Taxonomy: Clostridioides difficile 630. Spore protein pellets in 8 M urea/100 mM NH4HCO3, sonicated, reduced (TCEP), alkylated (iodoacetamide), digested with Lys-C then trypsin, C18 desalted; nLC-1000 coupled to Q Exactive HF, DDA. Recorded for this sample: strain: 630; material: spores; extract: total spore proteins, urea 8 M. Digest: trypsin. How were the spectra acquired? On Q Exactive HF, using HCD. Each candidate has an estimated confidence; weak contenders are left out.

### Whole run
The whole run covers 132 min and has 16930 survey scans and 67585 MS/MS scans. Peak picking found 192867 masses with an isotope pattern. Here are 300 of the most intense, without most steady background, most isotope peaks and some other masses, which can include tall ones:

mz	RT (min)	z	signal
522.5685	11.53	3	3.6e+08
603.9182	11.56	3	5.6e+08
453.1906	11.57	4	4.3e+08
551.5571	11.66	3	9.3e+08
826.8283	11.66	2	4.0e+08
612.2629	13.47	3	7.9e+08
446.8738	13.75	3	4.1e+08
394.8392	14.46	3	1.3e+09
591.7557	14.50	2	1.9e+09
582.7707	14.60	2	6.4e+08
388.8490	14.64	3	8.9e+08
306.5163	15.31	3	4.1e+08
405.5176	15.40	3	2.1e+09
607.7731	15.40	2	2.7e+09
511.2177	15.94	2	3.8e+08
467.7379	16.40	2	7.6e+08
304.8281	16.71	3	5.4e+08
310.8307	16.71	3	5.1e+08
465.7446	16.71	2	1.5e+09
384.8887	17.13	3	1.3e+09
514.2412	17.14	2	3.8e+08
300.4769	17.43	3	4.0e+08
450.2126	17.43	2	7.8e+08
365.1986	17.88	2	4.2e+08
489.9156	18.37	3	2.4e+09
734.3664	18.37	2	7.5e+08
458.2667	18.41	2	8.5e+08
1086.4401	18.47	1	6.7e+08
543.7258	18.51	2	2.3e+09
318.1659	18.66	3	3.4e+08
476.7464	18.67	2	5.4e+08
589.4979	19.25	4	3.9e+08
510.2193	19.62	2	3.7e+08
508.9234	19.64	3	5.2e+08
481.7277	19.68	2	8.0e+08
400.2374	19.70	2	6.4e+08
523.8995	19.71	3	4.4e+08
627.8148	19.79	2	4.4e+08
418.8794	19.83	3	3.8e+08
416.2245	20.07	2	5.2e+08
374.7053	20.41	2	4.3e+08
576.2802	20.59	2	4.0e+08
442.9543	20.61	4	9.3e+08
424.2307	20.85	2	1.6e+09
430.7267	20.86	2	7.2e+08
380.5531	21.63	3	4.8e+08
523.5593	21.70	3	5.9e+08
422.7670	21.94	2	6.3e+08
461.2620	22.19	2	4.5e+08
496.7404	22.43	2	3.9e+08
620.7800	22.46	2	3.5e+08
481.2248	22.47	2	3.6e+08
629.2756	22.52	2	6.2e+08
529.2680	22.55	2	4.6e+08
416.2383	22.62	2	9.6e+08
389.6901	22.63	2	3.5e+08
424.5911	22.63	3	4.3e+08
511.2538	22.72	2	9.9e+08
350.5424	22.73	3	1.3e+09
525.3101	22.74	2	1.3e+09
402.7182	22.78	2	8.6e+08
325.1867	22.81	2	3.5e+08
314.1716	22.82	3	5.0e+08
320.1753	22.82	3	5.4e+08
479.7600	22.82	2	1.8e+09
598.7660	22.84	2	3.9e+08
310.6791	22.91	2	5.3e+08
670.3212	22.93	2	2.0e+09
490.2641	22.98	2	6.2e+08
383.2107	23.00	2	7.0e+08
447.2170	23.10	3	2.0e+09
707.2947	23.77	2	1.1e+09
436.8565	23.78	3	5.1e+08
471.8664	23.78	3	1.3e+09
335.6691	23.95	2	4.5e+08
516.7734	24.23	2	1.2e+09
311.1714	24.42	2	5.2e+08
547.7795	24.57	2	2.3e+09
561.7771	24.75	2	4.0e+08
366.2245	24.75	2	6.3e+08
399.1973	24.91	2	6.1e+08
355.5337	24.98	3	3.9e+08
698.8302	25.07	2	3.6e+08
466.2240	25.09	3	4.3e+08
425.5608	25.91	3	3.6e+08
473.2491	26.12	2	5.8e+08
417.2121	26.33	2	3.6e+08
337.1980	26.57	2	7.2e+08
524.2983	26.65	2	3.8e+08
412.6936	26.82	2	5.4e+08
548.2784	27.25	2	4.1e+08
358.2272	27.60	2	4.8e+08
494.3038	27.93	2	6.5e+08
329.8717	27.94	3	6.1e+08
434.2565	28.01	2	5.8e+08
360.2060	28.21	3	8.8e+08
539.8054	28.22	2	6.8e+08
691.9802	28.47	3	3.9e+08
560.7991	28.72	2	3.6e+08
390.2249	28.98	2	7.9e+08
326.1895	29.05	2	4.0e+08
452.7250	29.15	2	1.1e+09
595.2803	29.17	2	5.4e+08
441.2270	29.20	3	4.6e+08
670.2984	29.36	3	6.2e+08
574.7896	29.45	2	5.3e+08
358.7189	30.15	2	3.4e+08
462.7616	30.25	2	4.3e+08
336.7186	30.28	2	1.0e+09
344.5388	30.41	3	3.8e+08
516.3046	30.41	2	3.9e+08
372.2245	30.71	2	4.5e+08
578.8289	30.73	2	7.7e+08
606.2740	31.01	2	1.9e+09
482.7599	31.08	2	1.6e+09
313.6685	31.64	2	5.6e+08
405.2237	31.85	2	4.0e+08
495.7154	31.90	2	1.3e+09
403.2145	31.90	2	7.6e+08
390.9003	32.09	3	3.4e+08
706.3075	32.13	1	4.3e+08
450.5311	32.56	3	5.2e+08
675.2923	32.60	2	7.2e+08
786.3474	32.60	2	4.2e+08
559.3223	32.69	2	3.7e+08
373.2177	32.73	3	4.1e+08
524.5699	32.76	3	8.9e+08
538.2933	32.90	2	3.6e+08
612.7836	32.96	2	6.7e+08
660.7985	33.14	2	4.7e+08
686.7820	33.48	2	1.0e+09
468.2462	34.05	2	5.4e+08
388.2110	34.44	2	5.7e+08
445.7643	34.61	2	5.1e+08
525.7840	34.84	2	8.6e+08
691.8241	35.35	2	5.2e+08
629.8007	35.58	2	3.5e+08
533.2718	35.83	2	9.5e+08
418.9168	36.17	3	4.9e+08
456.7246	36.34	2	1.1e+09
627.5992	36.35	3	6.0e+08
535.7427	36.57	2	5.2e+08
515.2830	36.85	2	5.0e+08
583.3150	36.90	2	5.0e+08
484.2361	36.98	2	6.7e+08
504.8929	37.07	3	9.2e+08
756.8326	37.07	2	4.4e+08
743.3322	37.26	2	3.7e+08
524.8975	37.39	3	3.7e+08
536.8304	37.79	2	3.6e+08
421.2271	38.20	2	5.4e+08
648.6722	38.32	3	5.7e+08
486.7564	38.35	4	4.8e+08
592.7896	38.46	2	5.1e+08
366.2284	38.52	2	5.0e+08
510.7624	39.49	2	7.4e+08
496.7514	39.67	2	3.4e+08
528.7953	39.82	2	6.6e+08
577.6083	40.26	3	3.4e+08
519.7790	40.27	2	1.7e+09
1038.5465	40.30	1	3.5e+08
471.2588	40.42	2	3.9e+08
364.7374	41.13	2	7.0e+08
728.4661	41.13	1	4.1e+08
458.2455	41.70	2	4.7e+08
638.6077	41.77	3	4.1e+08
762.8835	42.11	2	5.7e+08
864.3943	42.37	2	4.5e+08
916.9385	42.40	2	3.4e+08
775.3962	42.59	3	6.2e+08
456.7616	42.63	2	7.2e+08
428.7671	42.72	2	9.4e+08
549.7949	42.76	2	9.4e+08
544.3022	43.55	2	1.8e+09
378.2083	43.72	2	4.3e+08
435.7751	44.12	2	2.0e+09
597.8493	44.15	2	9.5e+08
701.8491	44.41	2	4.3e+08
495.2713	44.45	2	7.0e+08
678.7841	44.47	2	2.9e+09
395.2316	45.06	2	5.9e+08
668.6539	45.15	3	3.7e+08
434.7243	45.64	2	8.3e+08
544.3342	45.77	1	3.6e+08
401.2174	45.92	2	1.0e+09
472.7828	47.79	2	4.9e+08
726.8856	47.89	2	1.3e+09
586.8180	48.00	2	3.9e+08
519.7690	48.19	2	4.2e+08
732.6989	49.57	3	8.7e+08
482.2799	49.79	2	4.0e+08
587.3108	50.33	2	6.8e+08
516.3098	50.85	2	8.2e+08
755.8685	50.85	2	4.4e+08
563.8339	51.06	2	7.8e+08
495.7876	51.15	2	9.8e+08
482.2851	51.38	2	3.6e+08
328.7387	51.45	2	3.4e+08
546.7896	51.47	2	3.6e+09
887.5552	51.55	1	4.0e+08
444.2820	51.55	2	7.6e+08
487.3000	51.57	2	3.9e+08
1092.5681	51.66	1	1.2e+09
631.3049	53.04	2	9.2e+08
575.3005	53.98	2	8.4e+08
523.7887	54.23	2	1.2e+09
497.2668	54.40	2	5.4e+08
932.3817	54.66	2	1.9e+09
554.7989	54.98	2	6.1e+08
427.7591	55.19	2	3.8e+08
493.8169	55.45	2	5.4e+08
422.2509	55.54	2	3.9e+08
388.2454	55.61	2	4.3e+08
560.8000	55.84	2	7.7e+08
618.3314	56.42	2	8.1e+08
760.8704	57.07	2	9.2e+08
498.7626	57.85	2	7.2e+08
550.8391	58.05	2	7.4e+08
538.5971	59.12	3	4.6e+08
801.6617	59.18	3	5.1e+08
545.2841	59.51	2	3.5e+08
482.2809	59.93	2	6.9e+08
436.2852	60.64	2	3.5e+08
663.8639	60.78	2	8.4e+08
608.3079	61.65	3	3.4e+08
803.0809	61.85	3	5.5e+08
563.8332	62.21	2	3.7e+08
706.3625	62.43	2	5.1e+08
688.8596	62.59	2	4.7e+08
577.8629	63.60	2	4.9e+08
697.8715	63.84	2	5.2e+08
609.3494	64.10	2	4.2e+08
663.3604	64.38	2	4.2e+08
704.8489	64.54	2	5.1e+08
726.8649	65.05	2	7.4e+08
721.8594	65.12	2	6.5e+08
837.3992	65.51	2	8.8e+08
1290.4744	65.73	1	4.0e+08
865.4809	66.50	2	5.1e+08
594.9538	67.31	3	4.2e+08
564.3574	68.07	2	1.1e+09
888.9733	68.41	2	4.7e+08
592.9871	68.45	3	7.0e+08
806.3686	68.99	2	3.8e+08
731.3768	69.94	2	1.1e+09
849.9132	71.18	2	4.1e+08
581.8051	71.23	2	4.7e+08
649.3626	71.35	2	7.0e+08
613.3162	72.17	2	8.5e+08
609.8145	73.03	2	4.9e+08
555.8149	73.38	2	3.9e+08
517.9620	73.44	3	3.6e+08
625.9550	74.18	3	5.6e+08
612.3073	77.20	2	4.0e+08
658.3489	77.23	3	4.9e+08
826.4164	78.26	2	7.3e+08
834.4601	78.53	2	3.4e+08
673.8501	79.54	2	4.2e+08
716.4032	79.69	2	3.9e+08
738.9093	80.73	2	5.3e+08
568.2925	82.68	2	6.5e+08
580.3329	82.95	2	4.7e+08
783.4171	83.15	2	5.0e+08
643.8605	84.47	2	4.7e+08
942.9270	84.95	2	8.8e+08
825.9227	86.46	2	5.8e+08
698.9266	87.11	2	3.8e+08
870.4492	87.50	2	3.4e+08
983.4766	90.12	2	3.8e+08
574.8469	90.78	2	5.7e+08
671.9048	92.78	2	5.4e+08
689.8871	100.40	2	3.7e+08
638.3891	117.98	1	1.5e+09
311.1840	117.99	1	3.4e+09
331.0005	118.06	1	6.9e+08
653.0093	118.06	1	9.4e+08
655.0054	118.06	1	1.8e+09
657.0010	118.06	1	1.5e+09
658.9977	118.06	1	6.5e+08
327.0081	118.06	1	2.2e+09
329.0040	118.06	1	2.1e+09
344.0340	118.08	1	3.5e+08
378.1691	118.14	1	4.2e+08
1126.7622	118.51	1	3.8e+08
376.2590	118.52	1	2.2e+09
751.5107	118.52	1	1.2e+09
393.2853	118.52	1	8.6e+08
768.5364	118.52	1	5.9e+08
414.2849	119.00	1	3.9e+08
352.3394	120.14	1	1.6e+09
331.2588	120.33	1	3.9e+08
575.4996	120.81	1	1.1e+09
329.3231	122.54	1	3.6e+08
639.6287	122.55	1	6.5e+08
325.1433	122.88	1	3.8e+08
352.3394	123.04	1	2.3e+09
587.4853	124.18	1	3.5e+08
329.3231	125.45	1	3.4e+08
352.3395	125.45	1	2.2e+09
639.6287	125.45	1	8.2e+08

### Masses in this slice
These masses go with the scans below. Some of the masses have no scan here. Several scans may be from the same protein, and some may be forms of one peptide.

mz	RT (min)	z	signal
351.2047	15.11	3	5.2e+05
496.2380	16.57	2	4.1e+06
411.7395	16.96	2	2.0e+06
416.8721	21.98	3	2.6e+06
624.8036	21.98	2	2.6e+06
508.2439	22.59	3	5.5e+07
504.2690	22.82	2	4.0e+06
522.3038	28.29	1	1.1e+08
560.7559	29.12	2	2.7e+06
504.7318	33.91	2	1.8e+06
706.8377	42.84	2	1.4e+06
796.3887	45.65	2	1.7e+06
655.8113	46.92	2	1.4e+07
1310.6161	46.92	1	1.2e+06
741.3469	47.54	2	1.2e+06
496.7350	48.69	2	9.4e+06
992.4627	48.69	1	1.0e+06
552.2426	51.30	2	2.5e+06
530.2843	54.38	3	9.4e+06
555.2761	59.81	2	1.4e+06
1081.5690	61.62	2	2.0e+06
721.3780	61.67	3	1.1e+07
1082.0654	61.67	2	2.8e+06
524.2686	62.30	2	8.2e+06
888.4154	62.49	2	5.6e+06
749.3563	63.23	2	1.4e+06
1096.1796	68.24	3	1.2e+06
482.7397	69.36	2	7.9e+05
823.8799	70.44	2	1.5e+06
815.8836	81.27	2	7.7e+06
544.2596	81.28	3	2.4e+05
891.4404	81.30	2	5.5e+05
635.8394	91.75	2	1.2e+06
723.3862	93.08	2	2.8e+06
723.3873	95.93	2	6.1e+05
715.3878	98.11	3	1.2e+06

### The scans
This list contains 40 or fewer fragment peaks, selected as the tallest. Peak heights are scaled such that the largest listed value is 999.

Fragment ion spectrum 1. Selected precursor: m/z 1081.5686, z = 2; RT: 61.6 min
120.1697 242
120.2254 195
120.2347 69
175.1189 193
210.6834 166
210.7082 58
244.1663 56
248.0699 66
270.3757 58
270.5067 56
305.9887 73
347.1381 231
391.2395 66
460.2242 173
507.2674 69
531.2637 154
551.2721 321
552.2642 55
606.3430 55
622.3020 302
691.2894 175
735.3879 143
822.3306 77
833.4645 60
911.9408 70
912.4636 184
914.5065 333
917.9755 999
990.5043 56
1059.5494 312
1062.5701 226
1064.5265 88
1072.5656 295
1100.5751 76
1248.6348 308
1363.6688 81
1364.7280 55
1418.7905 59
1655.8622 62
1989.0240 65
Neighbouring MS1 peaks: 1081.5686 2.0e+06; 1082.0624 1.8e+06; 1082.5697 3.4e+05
Annotation:
mz,ion
175.1189,y1
507.2674,y4
606.3430,y5
833.4645,y8
1062.5701,y10
1248.6348,y12
1363.6688,y13
917.9755,y17²⁺
914.5065,b8
1655.8622,b16
1072.5656,parent-H2O²⁺
Top candidate: IVDTTLRDGEQTAGVVFANR (90%)
Source protein: Trans-homoaconitate synthase (aksA, Q18A29)

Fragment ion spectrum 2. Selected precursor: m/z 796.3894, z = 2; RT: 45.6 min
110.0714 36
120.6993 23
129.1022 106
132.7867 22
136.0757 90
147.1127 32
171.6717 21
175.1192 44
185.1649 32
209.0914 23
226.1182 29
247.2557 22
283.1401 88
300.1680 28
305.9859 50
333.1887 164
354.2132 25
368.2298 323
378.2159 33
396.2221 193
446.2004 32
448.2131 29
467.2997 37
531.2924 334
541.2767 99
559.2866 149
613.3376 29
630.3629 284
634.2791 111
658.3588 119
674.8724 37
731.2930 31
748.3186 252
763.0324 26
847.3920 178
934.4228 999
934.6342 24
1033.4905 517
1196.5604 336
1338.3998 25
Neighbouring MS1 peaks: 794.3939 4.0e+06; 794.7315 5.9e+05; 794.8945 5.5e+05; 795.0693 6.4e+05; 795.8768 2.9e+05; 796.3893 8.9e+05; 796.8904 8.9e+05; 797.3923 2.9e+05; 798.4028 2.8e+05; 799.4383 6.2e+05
Annotation:
mz,ion
175.1192,y1
333.1887,y3
448.2131,y4
634.2791,y6
748.3186,y7
847.3920,y8
934.4228,y9
1033.4905,y10
1196.5604,y11
226.1182,b2
283.1401,b3
396.2221,b4
559.2866,b5
658.3588,b6
731.2930,y7-NH3
209.0914,b2-NH3
378.2159,b4-H2O
541.2767,b5-H2O
368.2298,a4
531.2924,a5
630.3629,a6
136.0757,imm. Y
Top candidate: KN[Ammonia-loss]GLYVSVNGEDASR (70%); or another sequence or form (30%)
Source protein: Trans-homoaconitate synthase (aksA, Q18A29), if the peptide is right

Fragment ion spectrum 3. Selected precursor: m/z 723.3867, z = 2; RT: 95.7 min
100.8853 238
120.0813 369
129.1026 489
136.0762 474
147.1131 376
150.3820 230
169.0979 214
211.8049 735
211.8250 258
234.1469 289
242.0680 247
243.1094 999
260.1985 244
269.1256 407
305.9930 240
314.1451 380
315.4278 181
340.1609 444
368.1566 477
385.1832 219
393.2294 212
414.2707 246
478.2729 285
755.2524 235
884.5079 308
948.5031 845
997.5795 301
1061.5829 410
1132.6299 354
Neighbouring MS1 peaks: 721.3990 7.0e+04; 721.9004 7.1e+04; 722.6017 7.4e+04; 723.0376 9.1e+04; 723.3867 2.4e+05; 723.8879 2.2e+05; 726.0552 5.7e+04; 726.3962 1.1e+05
Annotation:
mz,ion
147.1131,y1
260.1985,y2
478.2729,y4
948.5031,y8
1061.5829,y9
1132.6299,y10
243.1094,b3
314.1451,b4
385.1832,b5
129.1026,y1-H2O
414.2707,y4-CH4SO
884.5079,y8-CH4SO
368.1566,b5-NH3
Top candidate: AGNAALEEVLM[Oxidation]ALK (99%)
Source protein: Trans-homoaconitate synthase (aksA, Q18A29)

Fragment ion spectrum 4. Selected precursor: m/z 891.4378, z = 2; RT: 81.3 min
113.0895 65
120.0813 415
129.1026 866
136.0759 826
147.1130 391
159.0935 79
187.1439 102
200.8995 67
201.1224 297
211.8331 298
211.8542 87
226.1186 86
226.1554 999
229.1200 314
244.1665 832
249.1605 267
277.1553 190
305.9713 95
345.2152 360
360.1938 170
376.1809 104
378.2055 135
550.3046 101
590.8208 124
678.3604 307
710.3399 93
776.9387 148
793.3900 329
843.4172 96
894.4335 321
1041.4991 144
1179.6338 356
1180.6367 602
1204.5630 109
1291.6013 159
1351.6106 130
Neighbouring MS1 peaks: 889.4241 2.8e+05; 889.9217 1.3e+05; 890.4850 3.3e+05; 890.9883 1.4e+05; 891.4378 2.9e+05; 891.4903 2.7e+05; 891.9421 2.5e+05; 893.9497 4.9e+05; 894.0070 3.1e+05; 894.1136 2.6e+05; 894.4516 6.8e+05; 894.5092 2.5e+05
Annotation: none made
Top candidate: not identified

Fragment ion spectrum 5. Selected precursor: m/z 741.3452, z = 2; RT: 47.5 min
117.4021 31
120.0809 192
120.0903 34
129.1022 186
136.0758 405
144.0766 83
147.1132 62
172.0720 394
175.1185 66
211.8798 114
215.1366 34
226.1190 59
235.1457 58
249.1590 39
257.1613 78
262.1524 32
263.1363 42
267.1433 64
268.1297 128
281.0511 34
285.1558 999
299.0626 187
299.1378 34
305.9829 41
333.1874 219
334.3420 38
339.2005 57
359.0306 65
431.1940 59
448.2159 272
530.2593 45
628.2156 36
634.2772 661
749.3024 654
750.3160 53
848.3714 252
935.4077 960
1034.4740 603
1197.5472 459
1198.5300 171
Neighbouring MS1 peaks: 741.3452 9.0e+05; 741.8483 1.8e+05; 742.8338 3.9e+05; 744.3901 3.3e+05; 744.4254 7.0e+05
Annotation:
mz,ion
175.1185,y1
262.1524,y2
333.1874,y3
634.2772,y6
749.3024,y7
848.3714,y8
935.4077,y9
1197.5472,y11
172.0720,b2
285.1558,b3
448.2159,b4
1034.4740,b10
267.1433,b3-H2O
268.1297,b3-NH3
431.1940,b4-NH3
530.2593,b5-NH3
144.0766,a2
257.1613,a3
235.1457,int. YV-CO
263.1363,int. YV
136.0758,imm. Y
Top candidate: NGLYVSVN[Deamidated]GEDASR (99%)
Source protein: Trans-homoaconitate synthase (aksA, Q18A29)

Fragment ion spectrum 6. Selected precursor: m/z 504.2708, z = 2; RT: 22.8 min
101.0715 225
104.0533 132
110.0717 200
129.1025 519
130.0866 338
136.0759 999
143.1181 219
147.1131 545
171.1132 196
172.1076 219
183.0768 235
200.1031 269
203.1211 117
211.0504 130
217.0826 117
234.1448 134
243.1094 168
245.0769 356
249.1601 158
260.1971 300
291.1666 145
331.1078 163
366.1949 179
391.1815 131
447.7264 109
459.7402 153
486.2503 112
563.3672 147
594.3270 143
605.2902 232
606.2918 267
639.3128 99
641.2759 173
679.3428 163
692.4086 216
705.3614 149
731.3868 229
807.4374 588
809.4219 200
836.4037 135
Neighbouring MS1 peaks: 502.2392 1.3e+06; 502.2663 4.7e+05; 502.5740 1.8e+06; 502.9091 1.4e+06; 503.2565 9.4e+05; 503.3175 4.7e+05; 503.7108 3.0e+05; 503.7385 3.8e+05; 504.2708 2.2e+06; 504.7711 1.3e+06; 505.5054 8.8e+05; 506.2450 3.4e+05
Annotation:
mz,ion
147.1131,y1
563.3672,y4
692.4086,y5
807.4374,y6
200.1031,b2
129.1025,y1-H2O
130.0866,y1-NH3
459.7402,y7-NH3²⁺
183.0768,b2-NH3
172.1076,a2
101.0715,imm. Q
Top candidate: AQDEFLRK as its M+1 isotope (85%); or another sequence or form (15%)

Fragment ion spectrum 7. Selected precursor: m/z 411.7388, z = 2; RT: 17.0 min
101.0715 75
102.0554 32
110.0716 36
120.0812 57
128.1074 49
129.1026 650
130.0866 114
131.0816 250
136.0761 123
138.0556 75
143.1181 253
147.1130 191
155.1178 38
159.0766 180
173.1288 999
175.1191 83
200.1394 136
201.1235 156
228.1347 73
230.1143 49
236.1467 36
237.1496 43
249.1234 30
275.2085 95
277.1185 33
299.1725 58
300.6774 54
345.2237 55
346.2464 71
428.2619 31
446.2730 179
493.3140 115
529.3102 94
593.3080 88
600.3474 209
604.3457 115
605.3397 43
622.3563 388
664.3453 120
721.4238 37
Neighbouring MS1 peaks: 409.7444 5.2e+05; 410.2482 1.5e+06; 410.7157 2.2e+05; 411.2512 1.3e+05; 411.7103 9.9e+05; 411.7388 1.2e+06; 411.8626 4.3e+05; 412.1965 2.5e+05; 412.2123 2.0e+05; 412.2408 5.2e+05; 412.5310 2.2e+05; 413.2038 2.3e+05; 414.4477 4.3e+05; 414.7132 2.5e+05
Annotation:
mz,ion
147.1130,y1
275.2085,y2
346.2464,y3
493.3140,y4
622.3563,y5
721.4238,y6
201.1235,b2
129.1026,y1-H2O
130.0866,y1-NH3
604.3457,y5-H2O
173.1288,a2
200.1394,int. AK
249.1234,int. EF-CO
277.1185,int. EF
102.0554,imm. E
120.0812,imm. F
Top candidate: TVEFAKK (99%)
Source protein: Trans-homoaconitate synthase (aksA, Q18A29)

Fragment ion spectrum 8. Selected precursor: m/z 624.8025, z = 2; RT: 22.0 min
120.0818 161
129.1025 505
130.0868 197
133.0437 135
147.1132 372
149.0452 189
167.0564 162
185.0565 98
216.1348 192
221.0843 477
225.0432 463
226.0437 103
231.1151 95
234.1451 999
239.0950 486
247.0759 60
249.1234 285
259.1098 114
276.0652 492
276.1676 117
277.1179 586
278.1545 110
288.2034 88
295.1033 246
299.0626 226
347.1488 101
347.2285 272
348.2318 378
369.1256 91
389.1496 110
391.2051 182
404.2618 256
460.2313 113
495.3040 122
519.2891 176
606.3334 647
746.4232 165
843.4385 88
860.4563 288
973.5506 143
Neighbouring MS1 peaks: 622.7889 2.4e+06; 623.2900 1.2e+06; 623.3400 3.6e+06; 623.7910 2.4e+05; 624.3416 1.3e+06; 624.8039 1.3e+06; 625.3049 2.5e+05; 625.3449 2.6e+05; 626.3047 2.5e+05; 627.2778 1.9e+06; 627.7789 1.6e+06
Annotation:
mz,ion
147.1132,y1
404.2618,y3
519.2891,y4
746.4232,y6
860.4563,y7
973.5506,y8
276.0652,b2
389.1496,b3
129.1025,y1-H2O
130.0868,y1-NH3
843.4385,y7-NH3
133.0437,a1
Top candidate: C[Carbamidomethyl]DLNNIDTRK (99%)
Source protein: Trans-homoaconitate synthase (aksA, Q18A29)

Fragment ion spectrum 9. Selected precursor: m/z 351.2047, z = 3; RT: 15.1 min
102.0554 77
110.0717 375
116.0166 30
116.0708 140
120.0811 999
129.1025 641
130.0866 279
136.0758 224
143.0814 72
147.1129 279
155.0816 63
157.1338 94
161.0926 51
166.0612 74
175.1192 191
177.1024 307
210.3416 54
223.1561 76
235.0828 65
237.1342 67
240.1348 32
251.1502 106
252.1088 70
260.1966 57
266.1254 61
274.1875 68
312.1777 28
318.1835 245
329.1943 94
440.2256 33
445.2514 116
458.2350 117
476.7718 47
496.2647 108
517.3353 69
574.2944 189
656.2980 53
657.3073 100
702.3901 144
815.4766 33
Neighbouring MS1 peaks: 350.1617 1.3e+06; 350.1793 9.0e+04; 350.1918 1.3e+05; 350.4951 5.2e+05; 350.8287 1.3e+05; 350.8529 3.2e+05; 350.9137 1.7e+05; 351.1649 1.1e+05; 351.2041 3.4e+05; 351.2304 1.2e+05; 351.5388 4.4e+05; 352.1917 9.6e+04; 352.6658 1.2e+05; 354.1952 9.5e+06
Annotation:
mz,ion
175.1192,y1
274.1875,y2
445.2514,y4
574.2944,y5
702.3901,y6
815.4766,y7
476.7718,y8²⁺
318.1835,y8³⁺
237.1342,b2
102.0554,imm. E
110.0717,imm. H
Top candidate: VHLKEGNVR (99%)
Source protein: Acyl-CoA N-acyltransferase (CD630_14290, Q18BU5)

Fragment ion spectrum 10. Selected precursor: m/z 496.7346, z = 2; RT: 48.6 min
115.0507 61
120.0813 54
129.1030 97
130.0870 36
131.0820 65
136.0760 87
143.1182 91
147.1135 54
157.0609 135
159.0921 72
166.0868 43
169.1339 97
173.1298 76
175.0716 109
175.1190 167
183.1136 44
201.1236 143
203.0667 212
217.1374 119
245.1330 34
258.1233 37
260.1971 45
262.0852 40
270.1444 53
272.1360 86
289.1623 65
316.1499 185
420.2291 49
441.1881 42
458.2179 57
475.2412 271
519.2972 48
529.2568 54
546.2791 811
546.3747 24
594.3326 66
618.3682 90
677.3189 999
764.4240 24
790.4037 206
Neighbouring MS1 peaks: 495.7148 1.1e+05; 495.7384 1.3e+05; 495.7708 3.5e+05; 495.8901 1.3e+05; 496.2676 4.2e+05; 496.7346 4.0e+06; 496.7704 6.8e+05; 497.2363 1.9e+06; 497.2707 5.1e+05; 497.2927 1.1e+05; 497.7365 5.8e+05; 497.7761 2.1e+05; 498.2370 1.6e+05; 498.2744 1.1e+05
Annotation:
mz,ion
175.1190,y1
289.1623,y2
475.2412,y3
546.2791,y4
677.3189,y5
790.4037,y6
203.0667,b2
316.1499,b3
272.1360,y2-NH3
458.2179,y3-NH3
529.2568,y4-NH3
175.0716,a2
217.1374,int. IM-CO
245.1330,int. IM
258.1233,int. AW
159.0921,imm. W
Top candidate: SDIMAWNR (99%)
Source protein: Trans-homoaconitate synthase (aksA, Q18A29)

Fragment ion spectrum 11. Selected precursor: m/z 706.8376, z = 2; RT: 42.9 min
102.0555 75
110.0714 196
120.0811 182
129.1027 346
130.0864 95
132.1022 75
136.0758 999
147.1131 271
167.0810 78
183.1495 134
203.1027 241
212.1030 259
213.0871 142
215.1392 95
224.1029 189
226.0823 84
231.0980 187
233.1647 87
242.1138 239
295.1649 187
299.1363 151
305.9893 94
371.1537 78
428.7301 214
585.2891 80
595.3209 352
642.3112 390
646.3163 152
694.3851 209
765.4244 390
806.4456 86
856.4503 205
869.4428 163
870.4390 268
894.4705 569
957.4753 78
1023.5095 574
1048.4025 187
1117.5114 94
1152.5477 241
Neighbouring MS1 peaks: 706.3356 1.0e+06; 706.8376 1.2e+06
Annotation:
mz,ion
132.1022,y1
295.1649,y2
595.3209,y5
694.3851,y6
765.4244,y7
894.4705,y8
1023.5095,y9
1152.5477,y10
1117.5114,b11
242.1138,b3-H2O
371.1537,b4-H2O
203.1027,int. TT
213.0871,int. TE-H2O
231.0980,int. TE
102.0555,imm. E
136.0758,imm. Y
Top candidate: GTTEEEAVRGSYI as its M+1 isotope (99%)
Source protein: Trans-homoaconitate synthase (aksA, Q18A29)

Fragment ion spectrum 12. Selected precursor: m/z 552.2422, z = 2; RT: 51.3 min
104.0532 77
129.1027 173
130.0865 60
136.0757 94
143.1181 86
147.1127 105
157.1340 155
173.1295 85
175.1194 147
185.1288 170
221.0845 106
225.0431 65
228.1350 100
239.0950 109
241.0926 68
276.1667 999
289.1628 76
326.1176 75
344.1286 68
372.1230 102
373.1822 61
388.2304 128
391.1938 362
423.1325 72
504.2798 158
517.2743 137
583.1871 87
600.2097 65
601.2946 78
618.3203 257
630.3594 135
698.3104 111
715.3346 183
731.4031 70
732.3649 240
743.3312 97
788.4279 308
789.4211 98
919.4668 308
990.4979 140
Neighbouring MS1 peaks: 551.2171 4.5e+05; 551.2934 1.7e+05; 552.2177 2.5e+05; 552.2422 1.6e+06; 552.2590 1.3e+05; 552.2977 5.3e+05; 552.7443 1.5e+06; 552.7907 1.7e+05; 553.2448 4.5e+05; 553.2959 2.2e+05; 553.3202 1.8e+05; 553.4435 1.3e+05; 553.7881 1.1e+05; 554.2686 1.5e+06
Annotation:
mz,ion
175.1194,y1
276.1667,y2
391.1938,y3
504.2798,y4
618.3203,y5
732.3649,y6
372.1230,b3
600.2097,b5
373.1822,y3-H2O
601.2946,y5-NH3
715.3346,y6-NH3
583.1871,b5-NH3
344.1286,a3
228.1350,int. LN
Top candidate: C[Pyro-carbamidomethyl]DLNNIDTR (70%); or another sequence or form (30%)
Source protein: Trans-homoaconitate synthase (aksA, Q18A29), if the peptide is right

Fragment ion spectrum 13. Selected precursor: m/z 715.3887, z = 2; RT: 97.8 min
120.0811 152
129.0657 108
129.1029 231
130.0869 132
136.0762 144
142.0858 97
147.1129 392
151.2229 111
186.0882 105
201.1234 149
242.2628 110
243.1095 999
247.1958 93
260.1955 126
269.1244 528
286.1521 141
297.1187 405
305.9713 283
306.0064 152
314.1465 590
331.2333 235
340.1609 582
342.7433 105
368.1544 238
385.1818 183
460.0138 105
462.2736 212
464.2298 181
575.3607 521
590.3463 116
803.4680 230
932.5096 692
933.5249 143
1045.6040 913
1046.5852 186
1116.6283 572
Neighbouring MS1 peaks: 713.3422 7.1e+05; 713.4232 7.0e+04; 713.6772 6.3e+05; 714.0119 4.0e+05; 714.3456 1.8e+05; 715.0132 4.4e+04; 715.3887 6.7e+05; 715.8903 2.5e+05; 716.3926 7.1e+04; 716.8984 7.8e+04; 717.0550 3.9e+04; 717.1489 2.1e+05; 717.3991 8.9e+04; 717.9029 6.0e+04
Compared with scan 3, this peptide measures about 16.00 Da lighter. The peaks in common include scan 3's b3, b4, b5, y1 and y2. Shifted by that mass: that scan's y4 to 462.2736, y8 to 932.5096, y9 to 1045.6040, y10 to 1116.6283.
Annotation:
mz,ion
147.1129,y1
260.1955,y2
331.2333,y3
462.2736,y4
575.3607,y5
803.4680,y7
932.5096,y8
1045.6040,y9
1116.6283,y10
129.0657,b2
243.1095,b3
314.1465,b4
385.1818,b5
129.1029,y1-H2O
130.0869,y1-NH3
297.1187,b4-NH3
368.1544,b5-NH3
286.1521,a4
186.0882,int. NA
Top candidate: AGNAALEEVLMALK (99%)
Source protein: Trans-homoaconitate synthase (aksA, Q18A29)

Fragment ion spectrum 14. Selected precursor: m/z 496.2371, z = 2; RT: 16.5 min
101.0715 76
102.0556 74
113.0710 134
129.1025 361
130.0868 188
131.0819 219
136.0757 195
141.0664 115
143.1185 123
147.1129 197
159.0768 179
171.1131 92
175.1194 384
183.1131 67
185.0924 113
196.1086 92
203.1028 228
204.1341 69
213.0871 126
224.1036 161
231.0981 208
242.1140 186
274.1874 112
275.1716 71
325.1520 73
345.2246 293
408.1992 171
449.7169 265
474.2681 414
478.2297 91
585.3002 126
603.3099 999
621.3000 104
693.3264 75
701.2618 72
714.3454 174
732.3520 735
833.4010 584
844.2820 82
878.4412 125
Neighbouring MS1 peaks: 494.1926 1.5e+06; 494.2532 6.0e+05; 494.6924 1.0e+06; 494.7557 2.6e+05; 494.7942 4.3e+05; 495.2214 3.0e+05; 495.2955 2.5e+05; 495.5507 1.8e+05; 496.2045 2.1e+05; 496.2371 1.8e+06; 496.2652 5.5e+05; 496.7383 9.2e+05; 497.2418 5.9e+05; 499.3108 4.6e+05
Annotation:
mz,ion
175.1194,y1
274.1874,y2
345.2246,y3
474.2681,y4
603.3099,y5
732.3520,y6
833.4010,y7
159.0768,b2
585.3002,y5-H2O
714.3454,y6-H2O
408.1992,y7-H2O²⁺
141.0664,b2-H2O
242.1140,b3-H2O
131.0819,a2
143.1185,int. AV-CO
171.1131,int. AV
185.0924,int. TT-H2O
203.1028,int. TT
213.0871,int. TE-H2O
231.0981,int. TE
102.0556,imm. E
Top candidate: GTTEEEAVR (99%)
Source protein: Trans-homoaconitate synthase (aksA, Q18A29)

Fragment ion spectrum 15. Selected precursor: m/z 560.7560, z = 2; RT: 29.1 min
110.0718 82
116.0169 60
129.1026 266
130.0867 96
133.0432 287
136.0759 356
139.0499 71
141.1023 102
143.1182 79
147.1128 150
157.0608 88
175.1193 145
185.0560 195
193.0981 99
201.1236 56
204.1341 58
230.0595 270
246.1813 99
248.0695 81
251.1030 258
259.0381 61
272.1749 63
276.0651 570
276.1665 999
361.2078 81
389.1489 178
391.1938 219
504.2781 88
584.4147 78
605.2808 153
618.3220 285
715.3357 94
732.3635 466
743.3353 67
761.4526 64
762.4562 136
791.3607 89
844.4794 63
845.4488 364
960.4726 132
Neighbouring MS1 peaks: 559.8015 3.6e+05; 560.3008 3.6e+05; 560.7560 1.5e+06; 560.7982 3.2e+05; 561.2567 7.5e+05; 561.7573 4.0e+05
Compared with scan 8, the neutral mass is about 128.09 Da lighter. Recurring here: that scan's b2 and b3. Shifted by that mass: that scan's y3 to 276.1665 (y2 here), y4 to 391.1938 (y3 here), y6 to 618.3220 (y5 here), y7 to 732.3635 (y6 here), y8 to 845.4488 (y7 here).
Annotation:
mz,ion
175.1193,y1
276.1665,y2
391.1938,y3
504.2781,y4
618.3220,y5
732.3635,y6
845.4488,y7
960.4726,y8
276.0651,b2
389.1489,b3
715.3357,y6-NH3
133.0432,a1
248.0695,a2
Top candidate: C[Carbamidomethyl]DLNNIDTR (99%)
Source protein: Trans-homoaconitate synthase (aksA, Q18A29)

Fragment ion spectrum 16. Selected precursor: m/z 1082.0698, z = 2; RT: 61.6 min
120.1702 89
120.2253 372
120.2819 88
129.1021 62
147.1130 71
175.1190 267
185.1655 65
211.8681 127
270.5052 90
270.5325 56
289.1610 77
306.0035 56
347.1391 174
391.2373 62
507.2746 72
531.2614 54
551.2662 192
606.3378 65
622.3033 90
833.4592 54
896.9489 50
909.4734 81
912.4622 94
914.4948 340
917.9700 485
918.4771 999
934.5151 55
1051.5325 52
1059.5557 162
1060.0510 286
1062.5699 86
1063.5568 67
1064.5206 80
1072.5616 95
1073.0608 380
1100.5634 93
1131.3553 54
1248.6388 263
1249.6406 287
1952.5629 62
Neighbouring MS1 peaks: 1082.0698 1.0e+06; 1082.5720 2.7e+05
Annotation:
mz,ion
175.1190,y1
289.1610,y2
507.2746,y4
606.3378,y5
833.4592,y8
934.5151,y9
1062.5699,y10
1248.6388,y12
917.9700,y17²⁺
914.4948,b8
1100.5634,b10
909.4734,y17-NH3²⁺
185.1655,a2
1072.5616,parent-H2O²⁺
1073.0608,parent-NH3²⁺
918.4771,y17²⁺ 13C
1249.6406,y12 13C
Top candidate: IVDTTLRDGEQTAGVVFANR as its M+1 isotope (90%)
Source protein: Trans-homoaconitate synthase (aksA, Q18A29)

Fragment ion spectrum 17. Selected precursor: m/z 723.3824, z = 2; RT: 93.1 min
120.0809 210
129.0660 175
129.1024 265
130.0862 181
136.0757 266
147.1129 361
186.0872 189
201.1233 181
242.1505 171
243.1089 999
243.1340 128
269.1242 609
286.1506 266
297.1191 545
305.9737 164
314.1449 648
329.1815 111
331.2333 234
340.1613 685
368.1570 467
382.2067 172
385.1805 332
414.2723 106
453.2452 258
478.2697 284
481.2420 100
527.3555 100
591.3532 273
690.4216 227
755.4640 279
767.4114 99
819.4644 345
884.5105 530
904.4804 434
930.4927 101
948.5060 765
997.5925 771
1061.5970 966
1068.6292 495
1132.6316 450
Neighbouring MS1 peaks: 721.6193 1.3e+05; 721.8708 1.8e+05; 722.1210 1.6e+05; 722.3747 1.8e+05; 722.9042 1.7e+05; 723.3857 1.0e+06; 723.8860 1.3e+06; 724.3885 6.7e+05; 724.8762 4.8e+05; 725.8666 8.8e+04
Same precursor as scan 3, but 3 min earlier. Recurring here: that scan's b3, b4, b5, y1, y4, y8, y9 and y10.
Annotation:
mz,ion
147.1129,y1
331.2333,y3
478.2697,y4
591.3532,y5
690.4216,y6
819.4644,y7
948.5060,y8
1061.5970,y9
1132.6316,y10
129.0660,b2
243.1089,b3
314.1449,b4
385.1805,b5
129.1024,y1-H2O
130.0862,y1-NH3
414.2723,y4-CH4SO
527.3555,y5-CH4SO
755.4640,y7-CH4SO
884.5105,y8-CH4SO
930.4927,y8-H2O
997.5925,y9-CH4SO
1068.6292,y10-CH4SO
297.1191,b4-NH3
368.1570,b5-NH3
481.2420,b6-NH3
286.1506,a4
186.0872,int. NA
243.1340,int. LE
Top candidate: AGNAALEEVLM[Oxidation]ALK (90%)
Source protein: Trans-homoaconitate synthase (aksA, Q18A29)

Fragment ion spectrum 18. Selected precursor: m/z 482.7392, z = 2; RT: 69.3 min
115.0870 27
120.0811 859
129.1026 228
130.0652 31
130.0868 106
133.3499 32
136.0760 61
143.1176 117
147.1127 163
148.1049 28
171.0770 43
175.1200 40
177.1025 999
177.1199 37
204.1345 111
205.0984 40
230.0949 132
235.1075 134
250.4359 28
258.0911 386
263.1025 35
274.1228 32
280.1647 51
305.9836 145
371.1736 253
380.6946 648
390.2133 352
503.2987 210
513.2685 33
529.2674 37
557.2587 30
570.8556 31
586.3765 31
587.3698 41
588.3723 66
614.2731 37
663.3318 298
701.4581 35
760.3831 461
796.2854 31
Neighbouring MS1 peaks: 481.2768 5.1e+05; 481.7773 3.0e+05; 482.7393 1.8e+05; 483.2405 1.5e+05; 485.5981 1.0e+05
Annotation:
mz,ion
147.1127,y1
204.1345,y2
390.2133,y3
503.2987,y4
663.3318,y5
760.3831,y6
380.6946,y6²⁺
205.0984,b2
129.1026,y1-H2O
130.0868,y1-NH3
557.2587,b5-H2O
177.1025,a2
230.0949,int. PC[Carbamidomethyl]-CO
258.0911,int. PC[Carbamidomethyl]
274.1228,int. C[Carbamidomethyl]I
371.1736,int. PC[Carbamidomethyl]I
614.2731,int. PC[Carbamidomethyl]IWG
120.0811,imm. F
Top candidate: GFPC[Carbamidomethyl]IWGK (99%)
Source protein: Radical SAM superfamily protein (CD630_16840, Q186P0)

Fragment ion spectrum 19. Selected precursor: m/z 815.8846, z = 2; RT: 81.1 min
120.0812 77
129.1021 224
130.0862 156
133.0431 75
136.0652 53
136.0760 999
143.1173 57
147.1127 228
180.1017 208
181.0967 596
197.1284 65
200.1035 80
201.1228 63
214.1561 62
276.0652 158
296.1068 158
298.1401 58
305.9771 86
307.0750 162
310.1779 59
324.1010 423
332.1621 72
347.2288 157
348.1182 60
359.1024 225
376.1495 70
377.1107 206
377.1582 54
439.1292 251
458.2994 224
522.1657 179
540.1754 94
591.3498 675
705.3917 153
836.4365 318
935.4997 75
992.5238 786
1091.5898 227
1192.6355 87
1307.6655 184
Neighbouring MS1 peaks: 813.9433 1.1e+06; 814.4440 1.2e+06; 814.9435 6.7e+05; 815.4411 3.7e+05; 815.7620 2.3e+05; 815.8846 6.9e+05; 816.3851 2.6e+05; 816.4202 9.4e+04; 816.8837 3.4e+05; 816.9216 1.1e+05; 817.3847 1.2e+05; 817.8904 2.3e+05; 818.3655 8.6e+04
Annotation:
mz,ion
147.1127,y1
347.2288,y3
591.3498,y5
705.3917,y6
836.4365,y7
935.4997,y8
992.5238,y9
1091.5898,y10
1192.6355,y11
1307.6655,y12
324.1010,b2
439.1292,b3
540.1754,b4
129.1021,y1-H2O
130.0862,y1-NH3
522.1657,b4-H2O
296.1068,a2
201.1228,int. TV
276.0652,int. C[Carbamidomethyl]D
332.1621,int. PFS
359.1024,int. C[Carbamidomethyl]DT-H2O
377.1107,int. C[Carbamidomethyl]DT
120.0812,imm. F
133.0431,imm. C(cam)
136.0760,imm. Y
Top candidate: YC[Carbamidomethyl]DTVGVMNPFSIK (99%)
Source protein: Trans-homoaconitate synthase (aksA, Q18A29)

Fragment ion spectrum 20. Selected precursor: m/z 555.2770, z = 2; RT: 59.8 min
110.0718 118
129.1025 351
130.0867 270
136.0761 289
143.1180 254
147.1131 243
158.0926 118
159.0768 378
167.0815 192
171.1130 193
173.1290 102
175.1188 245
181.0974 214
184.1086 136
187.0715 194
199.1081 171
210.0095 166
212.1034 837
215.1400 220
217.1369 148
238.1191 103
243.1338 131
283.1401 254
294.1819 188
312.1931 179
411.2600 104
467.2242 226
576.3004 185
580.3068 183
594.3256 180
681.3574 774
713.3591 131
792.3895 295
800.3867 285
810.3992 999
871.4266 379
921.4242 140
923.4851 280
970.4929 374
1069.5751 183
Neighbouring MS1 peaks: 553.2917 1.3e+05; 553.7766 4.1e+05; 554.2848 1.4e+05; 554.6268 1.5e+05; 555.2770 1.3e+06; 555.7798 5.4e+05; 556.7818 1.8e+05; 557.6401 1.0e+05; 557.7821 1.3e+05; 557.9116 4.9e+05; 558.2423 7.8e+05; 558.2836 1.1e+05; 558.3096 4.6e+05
Annotation:
mz,ion
175.1188,y1
467.2242,y3
580.3068,y4
681.3574,y5
810.3992,y6
923.4851,y7
187.0715,b2
158.0926,y1-NH3
792.3895,y6-H2O
159.0768,a2
136.0761,imm. Y
Top candidate: N[Deamidated]AIETLYER (98%)
Source protein: Trans-homoaconitate synthase (aksA, Q18A29)

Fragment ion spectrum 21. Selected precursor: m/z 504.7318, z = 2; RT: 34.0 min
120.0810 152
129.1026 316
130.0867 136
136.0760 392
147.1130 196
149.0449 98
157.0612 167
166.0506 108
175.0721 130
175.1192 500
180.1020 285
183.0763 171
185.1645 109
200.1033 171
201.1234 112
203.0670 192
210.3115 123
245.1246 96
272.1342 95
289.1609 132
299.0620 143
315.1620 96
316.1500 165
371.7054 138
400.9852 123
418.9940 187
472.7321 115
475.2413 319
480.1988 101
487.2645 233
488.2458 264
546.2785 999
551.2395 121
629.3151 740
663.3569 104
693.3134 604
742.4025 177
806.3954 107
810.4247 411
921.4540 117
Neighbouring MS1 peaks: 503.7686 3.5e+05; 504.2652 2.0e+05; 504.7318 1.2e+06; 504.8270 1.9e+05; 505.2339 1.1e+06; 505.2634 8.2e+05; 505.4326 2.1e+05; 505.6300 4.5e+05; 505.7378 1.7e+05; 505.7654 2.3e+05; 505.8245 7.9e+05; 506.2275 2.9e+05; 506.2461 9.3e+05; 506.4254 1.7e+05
Compared with scan 10, the neutral mass is about 15.99 Da heavier. Shared peaks include scan 10's b2, b3, y1, y2, y3 and y4. Moved by the same mass: scan 10's y5 to 693.3134, y6 to 806.3954.
Annotation:
mz,ion
175.1192,y1
289.1609,y2
475.2413,y3
546.2785,y4
693.3134,y5
806.3954,y6
203.0670,b2
316.1500,b3
272.1342,y2-NH3
629.3151,y5-CH4SO
742.4025,y6-CH4SO
175.0721,a2
472.7321,parent-CH4SO²⁺
Top candidate: SDIM[Oxidation]AWNR (99%)
Source protein: Trans-homoaconitate synthase (aksA, Q18A29)

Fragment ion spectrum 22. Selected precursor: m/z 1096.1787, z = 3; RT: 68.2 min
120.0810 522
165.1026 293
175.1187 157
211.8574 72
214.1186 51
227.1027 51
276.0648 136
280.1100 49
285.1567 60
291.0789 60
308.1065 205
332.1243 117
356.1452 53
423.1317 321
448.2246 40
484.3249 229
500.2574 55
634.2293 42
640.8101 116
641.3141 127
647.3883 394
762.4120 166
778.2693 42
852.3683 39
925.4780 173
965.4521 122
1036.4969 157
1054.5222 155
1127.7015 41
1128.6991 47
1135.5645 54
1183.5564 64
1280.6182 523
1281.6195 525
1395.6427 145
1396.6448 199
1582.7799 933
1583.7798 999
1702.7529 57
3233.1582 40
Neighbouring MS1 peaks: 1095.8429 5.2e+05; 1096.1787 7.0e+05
Annotation: none made
Top candidate: no confident match

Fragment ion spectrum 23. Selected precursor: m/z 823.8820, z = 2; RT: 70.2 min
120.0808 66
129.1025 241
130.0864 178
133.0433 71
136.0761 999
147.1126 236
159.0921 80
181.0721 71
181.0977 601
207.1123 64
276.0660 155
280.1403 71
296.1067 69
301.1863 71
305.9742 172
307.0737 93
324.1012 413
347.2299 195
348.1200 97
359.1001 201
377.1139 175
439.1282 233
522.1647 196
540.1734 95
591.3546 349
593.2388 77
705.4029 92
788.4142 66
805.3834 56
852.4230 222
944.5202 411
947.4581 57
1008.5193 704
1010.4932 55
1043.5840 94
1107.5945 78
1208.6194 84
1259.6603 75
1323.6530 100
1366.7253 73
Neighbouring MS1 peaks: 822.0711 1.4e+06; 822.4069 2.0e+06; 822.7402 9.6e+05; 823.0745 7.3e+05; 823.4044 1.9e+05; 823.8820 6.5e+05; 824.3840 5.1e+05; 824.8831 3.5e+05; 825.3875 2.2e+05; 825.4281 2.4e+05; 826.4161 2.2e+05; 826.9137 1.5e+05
Against scan 19, the neutral mass is about 15.99 Da heavier. Shared peaks include scan 19's b2, b3, b4, y1, y3, y5 and y6. Moved by the same mass: that scan's y7 to 852.4230, y9 to 1008.5193, y10 to 1107.5945, y11 to 1208.6194, y12 to 1323.6530.
Annotation:
mz,ion
147.1126,y1
347.2299,y3
591.3546,y5
705.4029,y6
852.4230,y7
1008.5193,y9
1107.5945,y10
1208.6194,y11
1323.6530,y12
324.1012,b2
439.1282,b3
540.1734,b4
129.1025,y1-H2O
130.0864,y1-NH3
944.5202,y9-CH4SO
1043.5840,y10-CH4SO
1259.6603,y12-CH4SO
522.1647,b4-H2O
296.1067,a2
276.0660,int. C[Carbamidomethyl]D
359.1001,int. C[Carbamidomethyl]DT-H2O
377.1139,int. C[Carbamidomethyl]DT
120.0808,imm. F
133.0433,imm. C(cam)
136.0761,imm. Y
Top candidate: YC[Carbamidomethyl]DTVGVM[Oxidation]NPFSIK (99%)
Source protein: Trans-homoaconitate synthase (aksA, Q18A29)

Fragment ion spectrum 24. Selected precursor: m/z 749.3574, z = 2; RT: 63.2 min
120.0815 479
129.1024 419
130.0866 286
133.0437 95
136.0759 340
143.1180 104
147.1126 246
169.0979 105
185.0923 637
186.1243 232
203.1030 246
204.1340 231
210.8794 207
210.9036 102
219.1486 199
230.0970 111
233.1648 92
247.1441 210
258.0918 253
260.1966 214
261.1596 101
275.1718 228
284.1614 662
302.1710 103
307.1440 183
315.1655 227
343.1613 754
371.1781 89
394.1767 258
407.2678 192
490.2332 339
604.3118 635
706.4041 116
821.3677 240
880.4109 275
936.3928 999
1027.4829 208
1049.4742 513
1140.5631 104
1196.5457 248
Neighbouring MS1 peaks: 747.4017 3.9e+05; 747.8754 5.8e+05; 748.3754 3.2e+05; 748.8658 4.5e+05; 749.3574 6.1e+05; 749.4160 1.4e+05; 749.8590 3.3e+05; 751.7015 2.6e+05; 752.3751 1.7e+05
Annotation:
mz,ion
147.1126,y1
204.1340,y2
275.1718,y3
880.4109,y8
1027.4829,y9
1140.5631,y10
129.1024,y1-H2O
130.0866,y1-NH3
186.1243,y2-H2O
343.1613,int. DVAG
120.0815,imm. F
133.0437,imm. C(cam)
136.0759,imm. Y
Top candidate: VPC[Carbamidomethyl]LFYNNDVAGK as its M+1 isotope (90%)
Source protein: Acyl-CoA N-acyltransferase (CD630_14290, Q18BU5)

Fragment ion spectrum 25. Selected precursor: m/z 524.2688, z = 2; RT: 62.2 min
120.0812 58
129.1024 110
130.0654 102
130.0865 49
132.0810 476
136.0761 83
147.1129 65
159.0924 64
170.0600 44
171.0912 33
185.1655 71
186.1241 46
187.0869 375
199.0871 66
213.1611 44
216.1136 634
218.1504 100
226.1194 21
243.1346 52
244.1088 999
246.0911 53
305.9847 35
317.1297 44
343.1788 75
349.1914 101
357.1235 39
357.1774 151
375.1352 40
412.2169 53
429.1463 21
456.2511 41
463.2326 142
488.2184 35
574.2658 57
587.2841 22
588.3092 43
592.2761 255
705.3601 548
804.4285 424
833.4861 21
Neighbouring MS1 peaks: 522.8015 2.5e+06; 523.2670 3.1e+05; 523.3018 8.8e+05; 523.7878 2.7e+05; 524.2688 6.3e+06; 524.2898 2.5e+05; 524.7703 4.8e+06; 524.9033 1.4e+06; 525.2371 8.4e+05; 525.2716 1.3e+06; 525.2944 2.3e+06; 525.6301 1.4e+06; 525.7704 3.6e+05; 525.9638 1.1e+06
Annotation:
mz,ion
147.1129,y1
218.1504,y2
349.1914,y3
463.2326,y4
592.2761,y5
705.3601,y6
804.4285,y7
244.1088,b2
343.1788,b3
129.1024,y1-H2O
130.0865,y1-NH3
574.2658,y5-H2O
216.1136,a2
185.1655,int. VL-CO
213.1611,int. VL
243.1346,int. LE
246.0911,int. NM
317.1297,int. NMA
357.1235,int. ENM-H2O
357.1774,int. LEN
375.1352,int. ENM
488.2184,int. LENM
159.0924,imm. W
Top candidate: GWVLENMAK (99%)
Source protein: Trans-homoaconitate synthase (aksA, Q18A29)

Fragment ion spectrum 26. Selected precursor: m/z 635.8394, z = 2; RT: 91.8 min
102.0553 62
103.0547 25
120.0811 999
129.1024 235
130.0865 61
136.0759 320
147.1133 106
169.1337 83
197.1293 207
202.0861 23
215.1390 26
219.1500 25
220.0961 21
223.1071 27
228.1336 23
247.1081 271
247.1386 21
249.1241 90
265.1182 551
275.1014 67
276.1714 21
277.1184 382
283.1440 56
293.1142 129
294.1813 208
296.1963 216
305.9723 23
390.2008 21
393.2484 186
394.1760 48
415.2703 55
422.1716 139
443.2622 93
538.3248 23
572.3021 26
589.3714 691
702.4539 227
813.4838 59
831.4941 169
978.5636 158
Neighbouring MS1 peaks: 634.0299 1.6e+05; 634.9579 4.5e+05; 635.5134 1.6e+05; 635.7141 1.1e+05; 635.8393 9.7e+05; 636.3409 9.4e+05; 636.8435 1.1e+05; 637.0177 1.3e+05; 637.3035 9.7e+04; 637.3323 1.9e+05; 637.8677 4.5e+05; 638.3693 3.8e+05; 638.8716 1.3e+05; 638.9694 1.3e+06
Annotation:
mz,ion
147.1133,y1
294.1813,y2
393.2484,y3
589.3714,y5
702.4539,y6
831.4941,y7
978.5636,y8
293.1142,b2
129.1024,y1-H2O
130.0865,y1-NH3
276.1714,y2-H2O
813.4838,y7-H2O
275.1014,b2-H2O
422.1716,b3-H2O
102.0553,a1
265.1182,a2
169.1337,int. PV-CO
197.1293,int. PV
249.1241,int. FE-CO
277.1184,int. FE
296.1963,int. PVV
390.2008,int. FEI
443.2622,int. PVVF
120.0811,imm. F
136.0759,imm. Y
Top candidate: EYFEIPVVFK (99%)
Source protein: Radical SAM superfamily protein (CD630_16840, Q186P0)

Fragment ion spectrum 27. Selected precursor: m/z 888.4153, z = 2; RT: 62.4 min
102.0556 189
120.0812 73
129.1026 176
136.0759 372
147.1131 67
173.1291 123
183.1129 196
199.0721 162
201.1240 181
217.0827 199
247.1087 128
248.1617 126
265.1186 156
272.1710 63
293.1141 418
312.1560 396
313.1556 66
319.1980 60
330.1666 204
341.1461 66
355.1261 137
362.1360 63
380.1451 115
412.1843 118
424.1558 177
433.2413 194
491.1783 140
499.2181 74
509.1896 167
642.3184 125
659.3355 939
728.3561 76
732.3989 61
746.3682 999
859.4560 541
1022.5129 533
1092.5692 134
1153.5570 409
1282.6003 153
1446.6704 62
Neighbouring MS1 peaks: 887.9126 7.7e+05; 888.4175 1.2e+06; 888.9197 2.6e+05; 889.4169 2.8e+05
Annotation:
mz,ion
147.1131,y1
248.1617,y2
319.1980,y3
433.2413,y4
659.3355,y6
746.3682,y7
859.4560,y8
1022.5129,y9
1153.5570,y10
1282.6003,y11
201.1240,b2
330.1666,b3
129.1026,y1-H2O
728.3561,y7-H2O
183.1129,b2-H2O
312.1560,b3-H2O
173.1291,a2
199.0721,int. SE-H2O
217.0827,int. SE
265.1186,int. EY-CO
293.1141,int. EY
341.1461,int. PEN
362.1360,int. SEY-H2O
380.1451,int. SEY
412.1843,int. PENA
424.1558,int. YEM
509.1896,int. SEYE
102.0556,imm. E
136.0759,imm. Y
Top candidate: LSEYEMYISPENATK as its M+1 isotope (99%)
Source protein: Trans-homoaconitate synthase (aksA, Q18A29)

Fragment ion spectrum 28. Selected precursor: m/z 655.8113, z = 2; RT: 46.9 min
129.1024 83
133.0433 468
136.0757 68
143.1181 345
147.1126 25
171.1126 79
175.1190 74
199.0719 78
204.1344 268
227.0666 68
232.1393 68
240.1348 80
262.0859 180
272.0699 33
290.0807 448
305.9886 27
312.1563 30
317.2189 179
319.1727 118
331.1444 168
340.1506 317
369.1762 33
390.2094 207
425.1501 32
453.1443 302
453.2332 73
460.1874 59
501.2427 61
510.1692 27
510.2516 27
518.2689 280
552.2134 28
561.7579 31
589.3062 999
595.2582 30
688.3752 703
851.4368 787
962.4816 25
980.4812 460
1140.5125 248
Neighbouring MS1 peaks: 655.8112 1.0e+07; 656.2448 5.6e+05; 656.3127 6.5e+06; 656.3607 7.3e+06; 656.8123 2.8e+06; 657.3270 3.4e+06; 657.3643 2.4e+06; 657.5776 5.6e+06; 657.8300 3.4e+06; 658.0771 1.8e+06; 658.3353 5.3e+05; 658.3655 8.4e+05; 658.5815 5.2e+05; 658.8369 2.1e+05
Annotation:
mz,ion
175.1190,y1
232.1393,y2
319.1727,y3
390.2094,y4
518.2689,y5
589.3062,y6
688.3752,y7
851.4368,y8
980.4812,y9
1140.5125,y10
171.1126,b2
331.1444,b3
460.1874,b4
501.2427,y5-NH3
561.7579,y10-H2O²⁺
143.1181,a2
262.0859,int. C[Carbamidomethyl]E-CO
272.0699,int. C[Carbamidomethyl]E-H2O
290.0807,int. C[Carbamidomethyl]E
453.1443,int. C[Carbamidomethyl]EY
552.2134,int. C[Carbamidomethyl]EYV
133.0433,imm. C(cam)
136.0757,imm. Y
Top candidate: GIC[Carbamidomethyl]EYVAQASGR (99%)
Source protein: Trans-homoaconitate synthase (aksA, Q18A29)

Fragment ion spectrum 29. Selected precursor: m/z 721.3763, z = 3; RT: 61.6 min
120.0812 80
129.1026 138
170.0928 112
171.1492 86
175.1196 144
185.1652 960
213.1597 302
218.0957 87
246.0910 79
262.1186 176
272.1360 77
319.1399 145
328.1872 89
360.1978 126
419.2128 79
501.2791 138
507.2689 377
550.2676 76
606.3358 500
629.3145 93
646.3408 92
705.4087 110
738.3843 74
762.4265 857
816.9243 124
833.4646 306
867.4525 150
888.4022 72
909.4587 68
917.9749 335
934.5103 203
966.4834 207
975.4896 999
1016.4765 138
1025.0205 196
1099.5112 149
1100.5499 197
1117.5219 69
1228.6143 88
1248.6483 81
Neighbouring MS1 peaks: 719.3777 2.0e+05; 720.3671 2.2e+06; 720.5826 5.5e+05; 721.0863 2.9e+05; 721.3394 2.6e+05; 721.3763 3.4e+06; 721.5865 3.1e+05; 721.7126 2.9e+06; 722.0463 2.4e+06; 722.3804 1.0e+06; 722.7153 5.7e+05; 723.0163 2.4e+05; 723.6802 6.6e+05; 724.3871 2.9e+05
The same neutral mass as scan 1, in a different charge state and at about the same time. The peaks in common include scan 1's y1, y4, y5, y8, y12 and y17²⁺.
Annotation:
mz,ion
175.1196,y1
360.1978,y3
507.2689,y4
606.3358,y5
705.4087,y6
762.4265,y7
833.4646,y8
934.5103,y9
1248.6483,y12
816.9243,y15²⁺
867.4525,y16²⁺
917.9749,y17²⁺
975.4896,y18²⁺
1025.0205,y19²⁺
213.1597,b2
328.1872,b3
1100.5499,b10
1228.6143,b11
272.1360,y2-NH3
909.4587,y17-NH3²⁺
966.4834,y18-H2O²⁺
185.1652,a2
120.0812,imm. F
Top candidate: IVDTTLRDGEQTAGVVFANR (99%)
Source protein: Trans-homoaconitate synthase (aksA, Q18A29)

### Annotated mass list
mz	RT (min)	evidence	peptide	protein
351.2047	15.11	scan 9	VHLKEGNVR	Acyl-CoA N-acyltransferase (Q18BU5)
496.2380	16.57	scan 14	GTTEEEAVR	aksA
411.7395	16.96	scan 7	TVEFAKK	aksA
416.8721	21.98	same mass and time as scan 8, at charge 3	C[Carbamidomethyl]DLNNIDTRK	aksA
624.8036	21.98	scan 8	C[Carbamidomethyl]DLNNIDTRK	aksA
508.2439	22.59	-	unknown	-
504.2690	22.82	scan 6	AQDEFLRK as its M+1 isotope	-
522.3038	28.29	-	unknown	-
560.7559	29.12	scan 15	C[Carbamidomethyl]DLNNIDTR	aksA
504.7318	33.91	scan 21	SDIM[Oxidation]AWNR	aksA
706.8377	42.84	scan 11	GTTEEEAVRGSYI as its M+1 isotope	aksA
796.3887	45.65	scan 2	KN[Ammonia-loss]GLYVSVNGEDASR (uncertain)	aksA, if the peptide is right
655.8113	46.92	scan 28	GIC[Carbamidomethyl]EYVAQASGR	aksA
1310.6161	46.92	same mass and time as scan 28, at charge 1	GIC[Carbamidomethyl]EYVAQASGR	aksA
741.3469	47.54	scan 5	NGLYVSVN[Deamidated]GEDASR	aksA
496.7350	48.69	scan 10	SDIMAWNR	aksA
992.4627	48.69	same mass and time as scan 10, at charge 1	SDIMAWNR	aksA
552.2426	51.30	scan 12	C[Pyro-carbamidomethyl]DLNNIDTR (uncertain)	aksA, if the peptide is right
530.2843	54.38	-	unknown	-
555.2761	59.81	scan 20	N[Deamidated]AIETLYER	aksA
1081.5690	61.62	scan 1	IVDTTLRDGEQTAGVVFANR	aksA
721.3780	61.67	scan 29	IVDTTLRDGEQTAGVVFANR	aksA
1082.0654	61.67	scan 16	IVDTTLRDGEQTAGVVFANR as its M+1 isotope	aksA
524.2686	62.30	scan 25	GWVLENMAK	aksA
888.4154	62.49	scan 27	LSEYEMYISPENATK as its M+1 isotope	aksA
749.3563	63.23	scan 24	VPC[Carbamidomethyl]LFYNNDVAGK as its M+1 isotope	Acyl-CoA N-acyltransferase (Q18BU5)
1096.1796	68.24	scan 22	unknown	-
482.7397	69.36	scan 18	GFPC[Carbamidomethyl]IWGK	Radical SAM superfamily protein (Q186P0)
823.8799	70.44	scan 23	YC[Carbamidomethyl]DTVGVM[Oxidation]NPFSIK	aksA
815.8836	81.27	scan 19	YC[Carbamidomethyl]DTVGVMNPFSIK	aksA
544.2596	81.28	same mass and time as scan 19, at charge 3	YC[Carbamidomethyl]DTVGVMNPFSIK	aksA
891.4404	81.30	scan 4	unknown	-
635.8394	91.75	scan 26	EYFEIPVVFK	Radical SAM superfamily protein (Q186P0)
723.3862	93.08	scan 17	AGNAALEEVLM[Oxidation]ALK	aksA
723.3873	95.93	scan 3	AGNAALEEVLM[Oxidation]ALK	aksA
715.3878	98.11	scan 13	AGNAALEEVLMALK	aksA

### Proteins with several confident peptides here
- Scans 1, 3, 5, 7, 8, 10, 11, 13, 14, 15, 16, 17, 19, 20, 21, 23, 25, 27, 28 and 29: 14 peptides of Trans-homoaconitate synthase (aksA, Q18A29). These scans cover residues 14-33, 75-82, 119-148, 171-193, 235-248, 253-262, 265-276, 337-351 and 385-397 of its 397 residues. Scans 2 and 12 may belong here too.
- Scans 9 and 24: 2 peptides of Acyl-CoA N-acyltransferase (CD630_14290, Q18BU5). These scans cover residues 165-173 and 231-243 of its 261 residues.
- Scans 18 and 26: 2 peptides of Radical SAM superfamily protein (CD630_16840, Q186P0). These scans cover residues 20-27 and 110-119 of its 229 residues.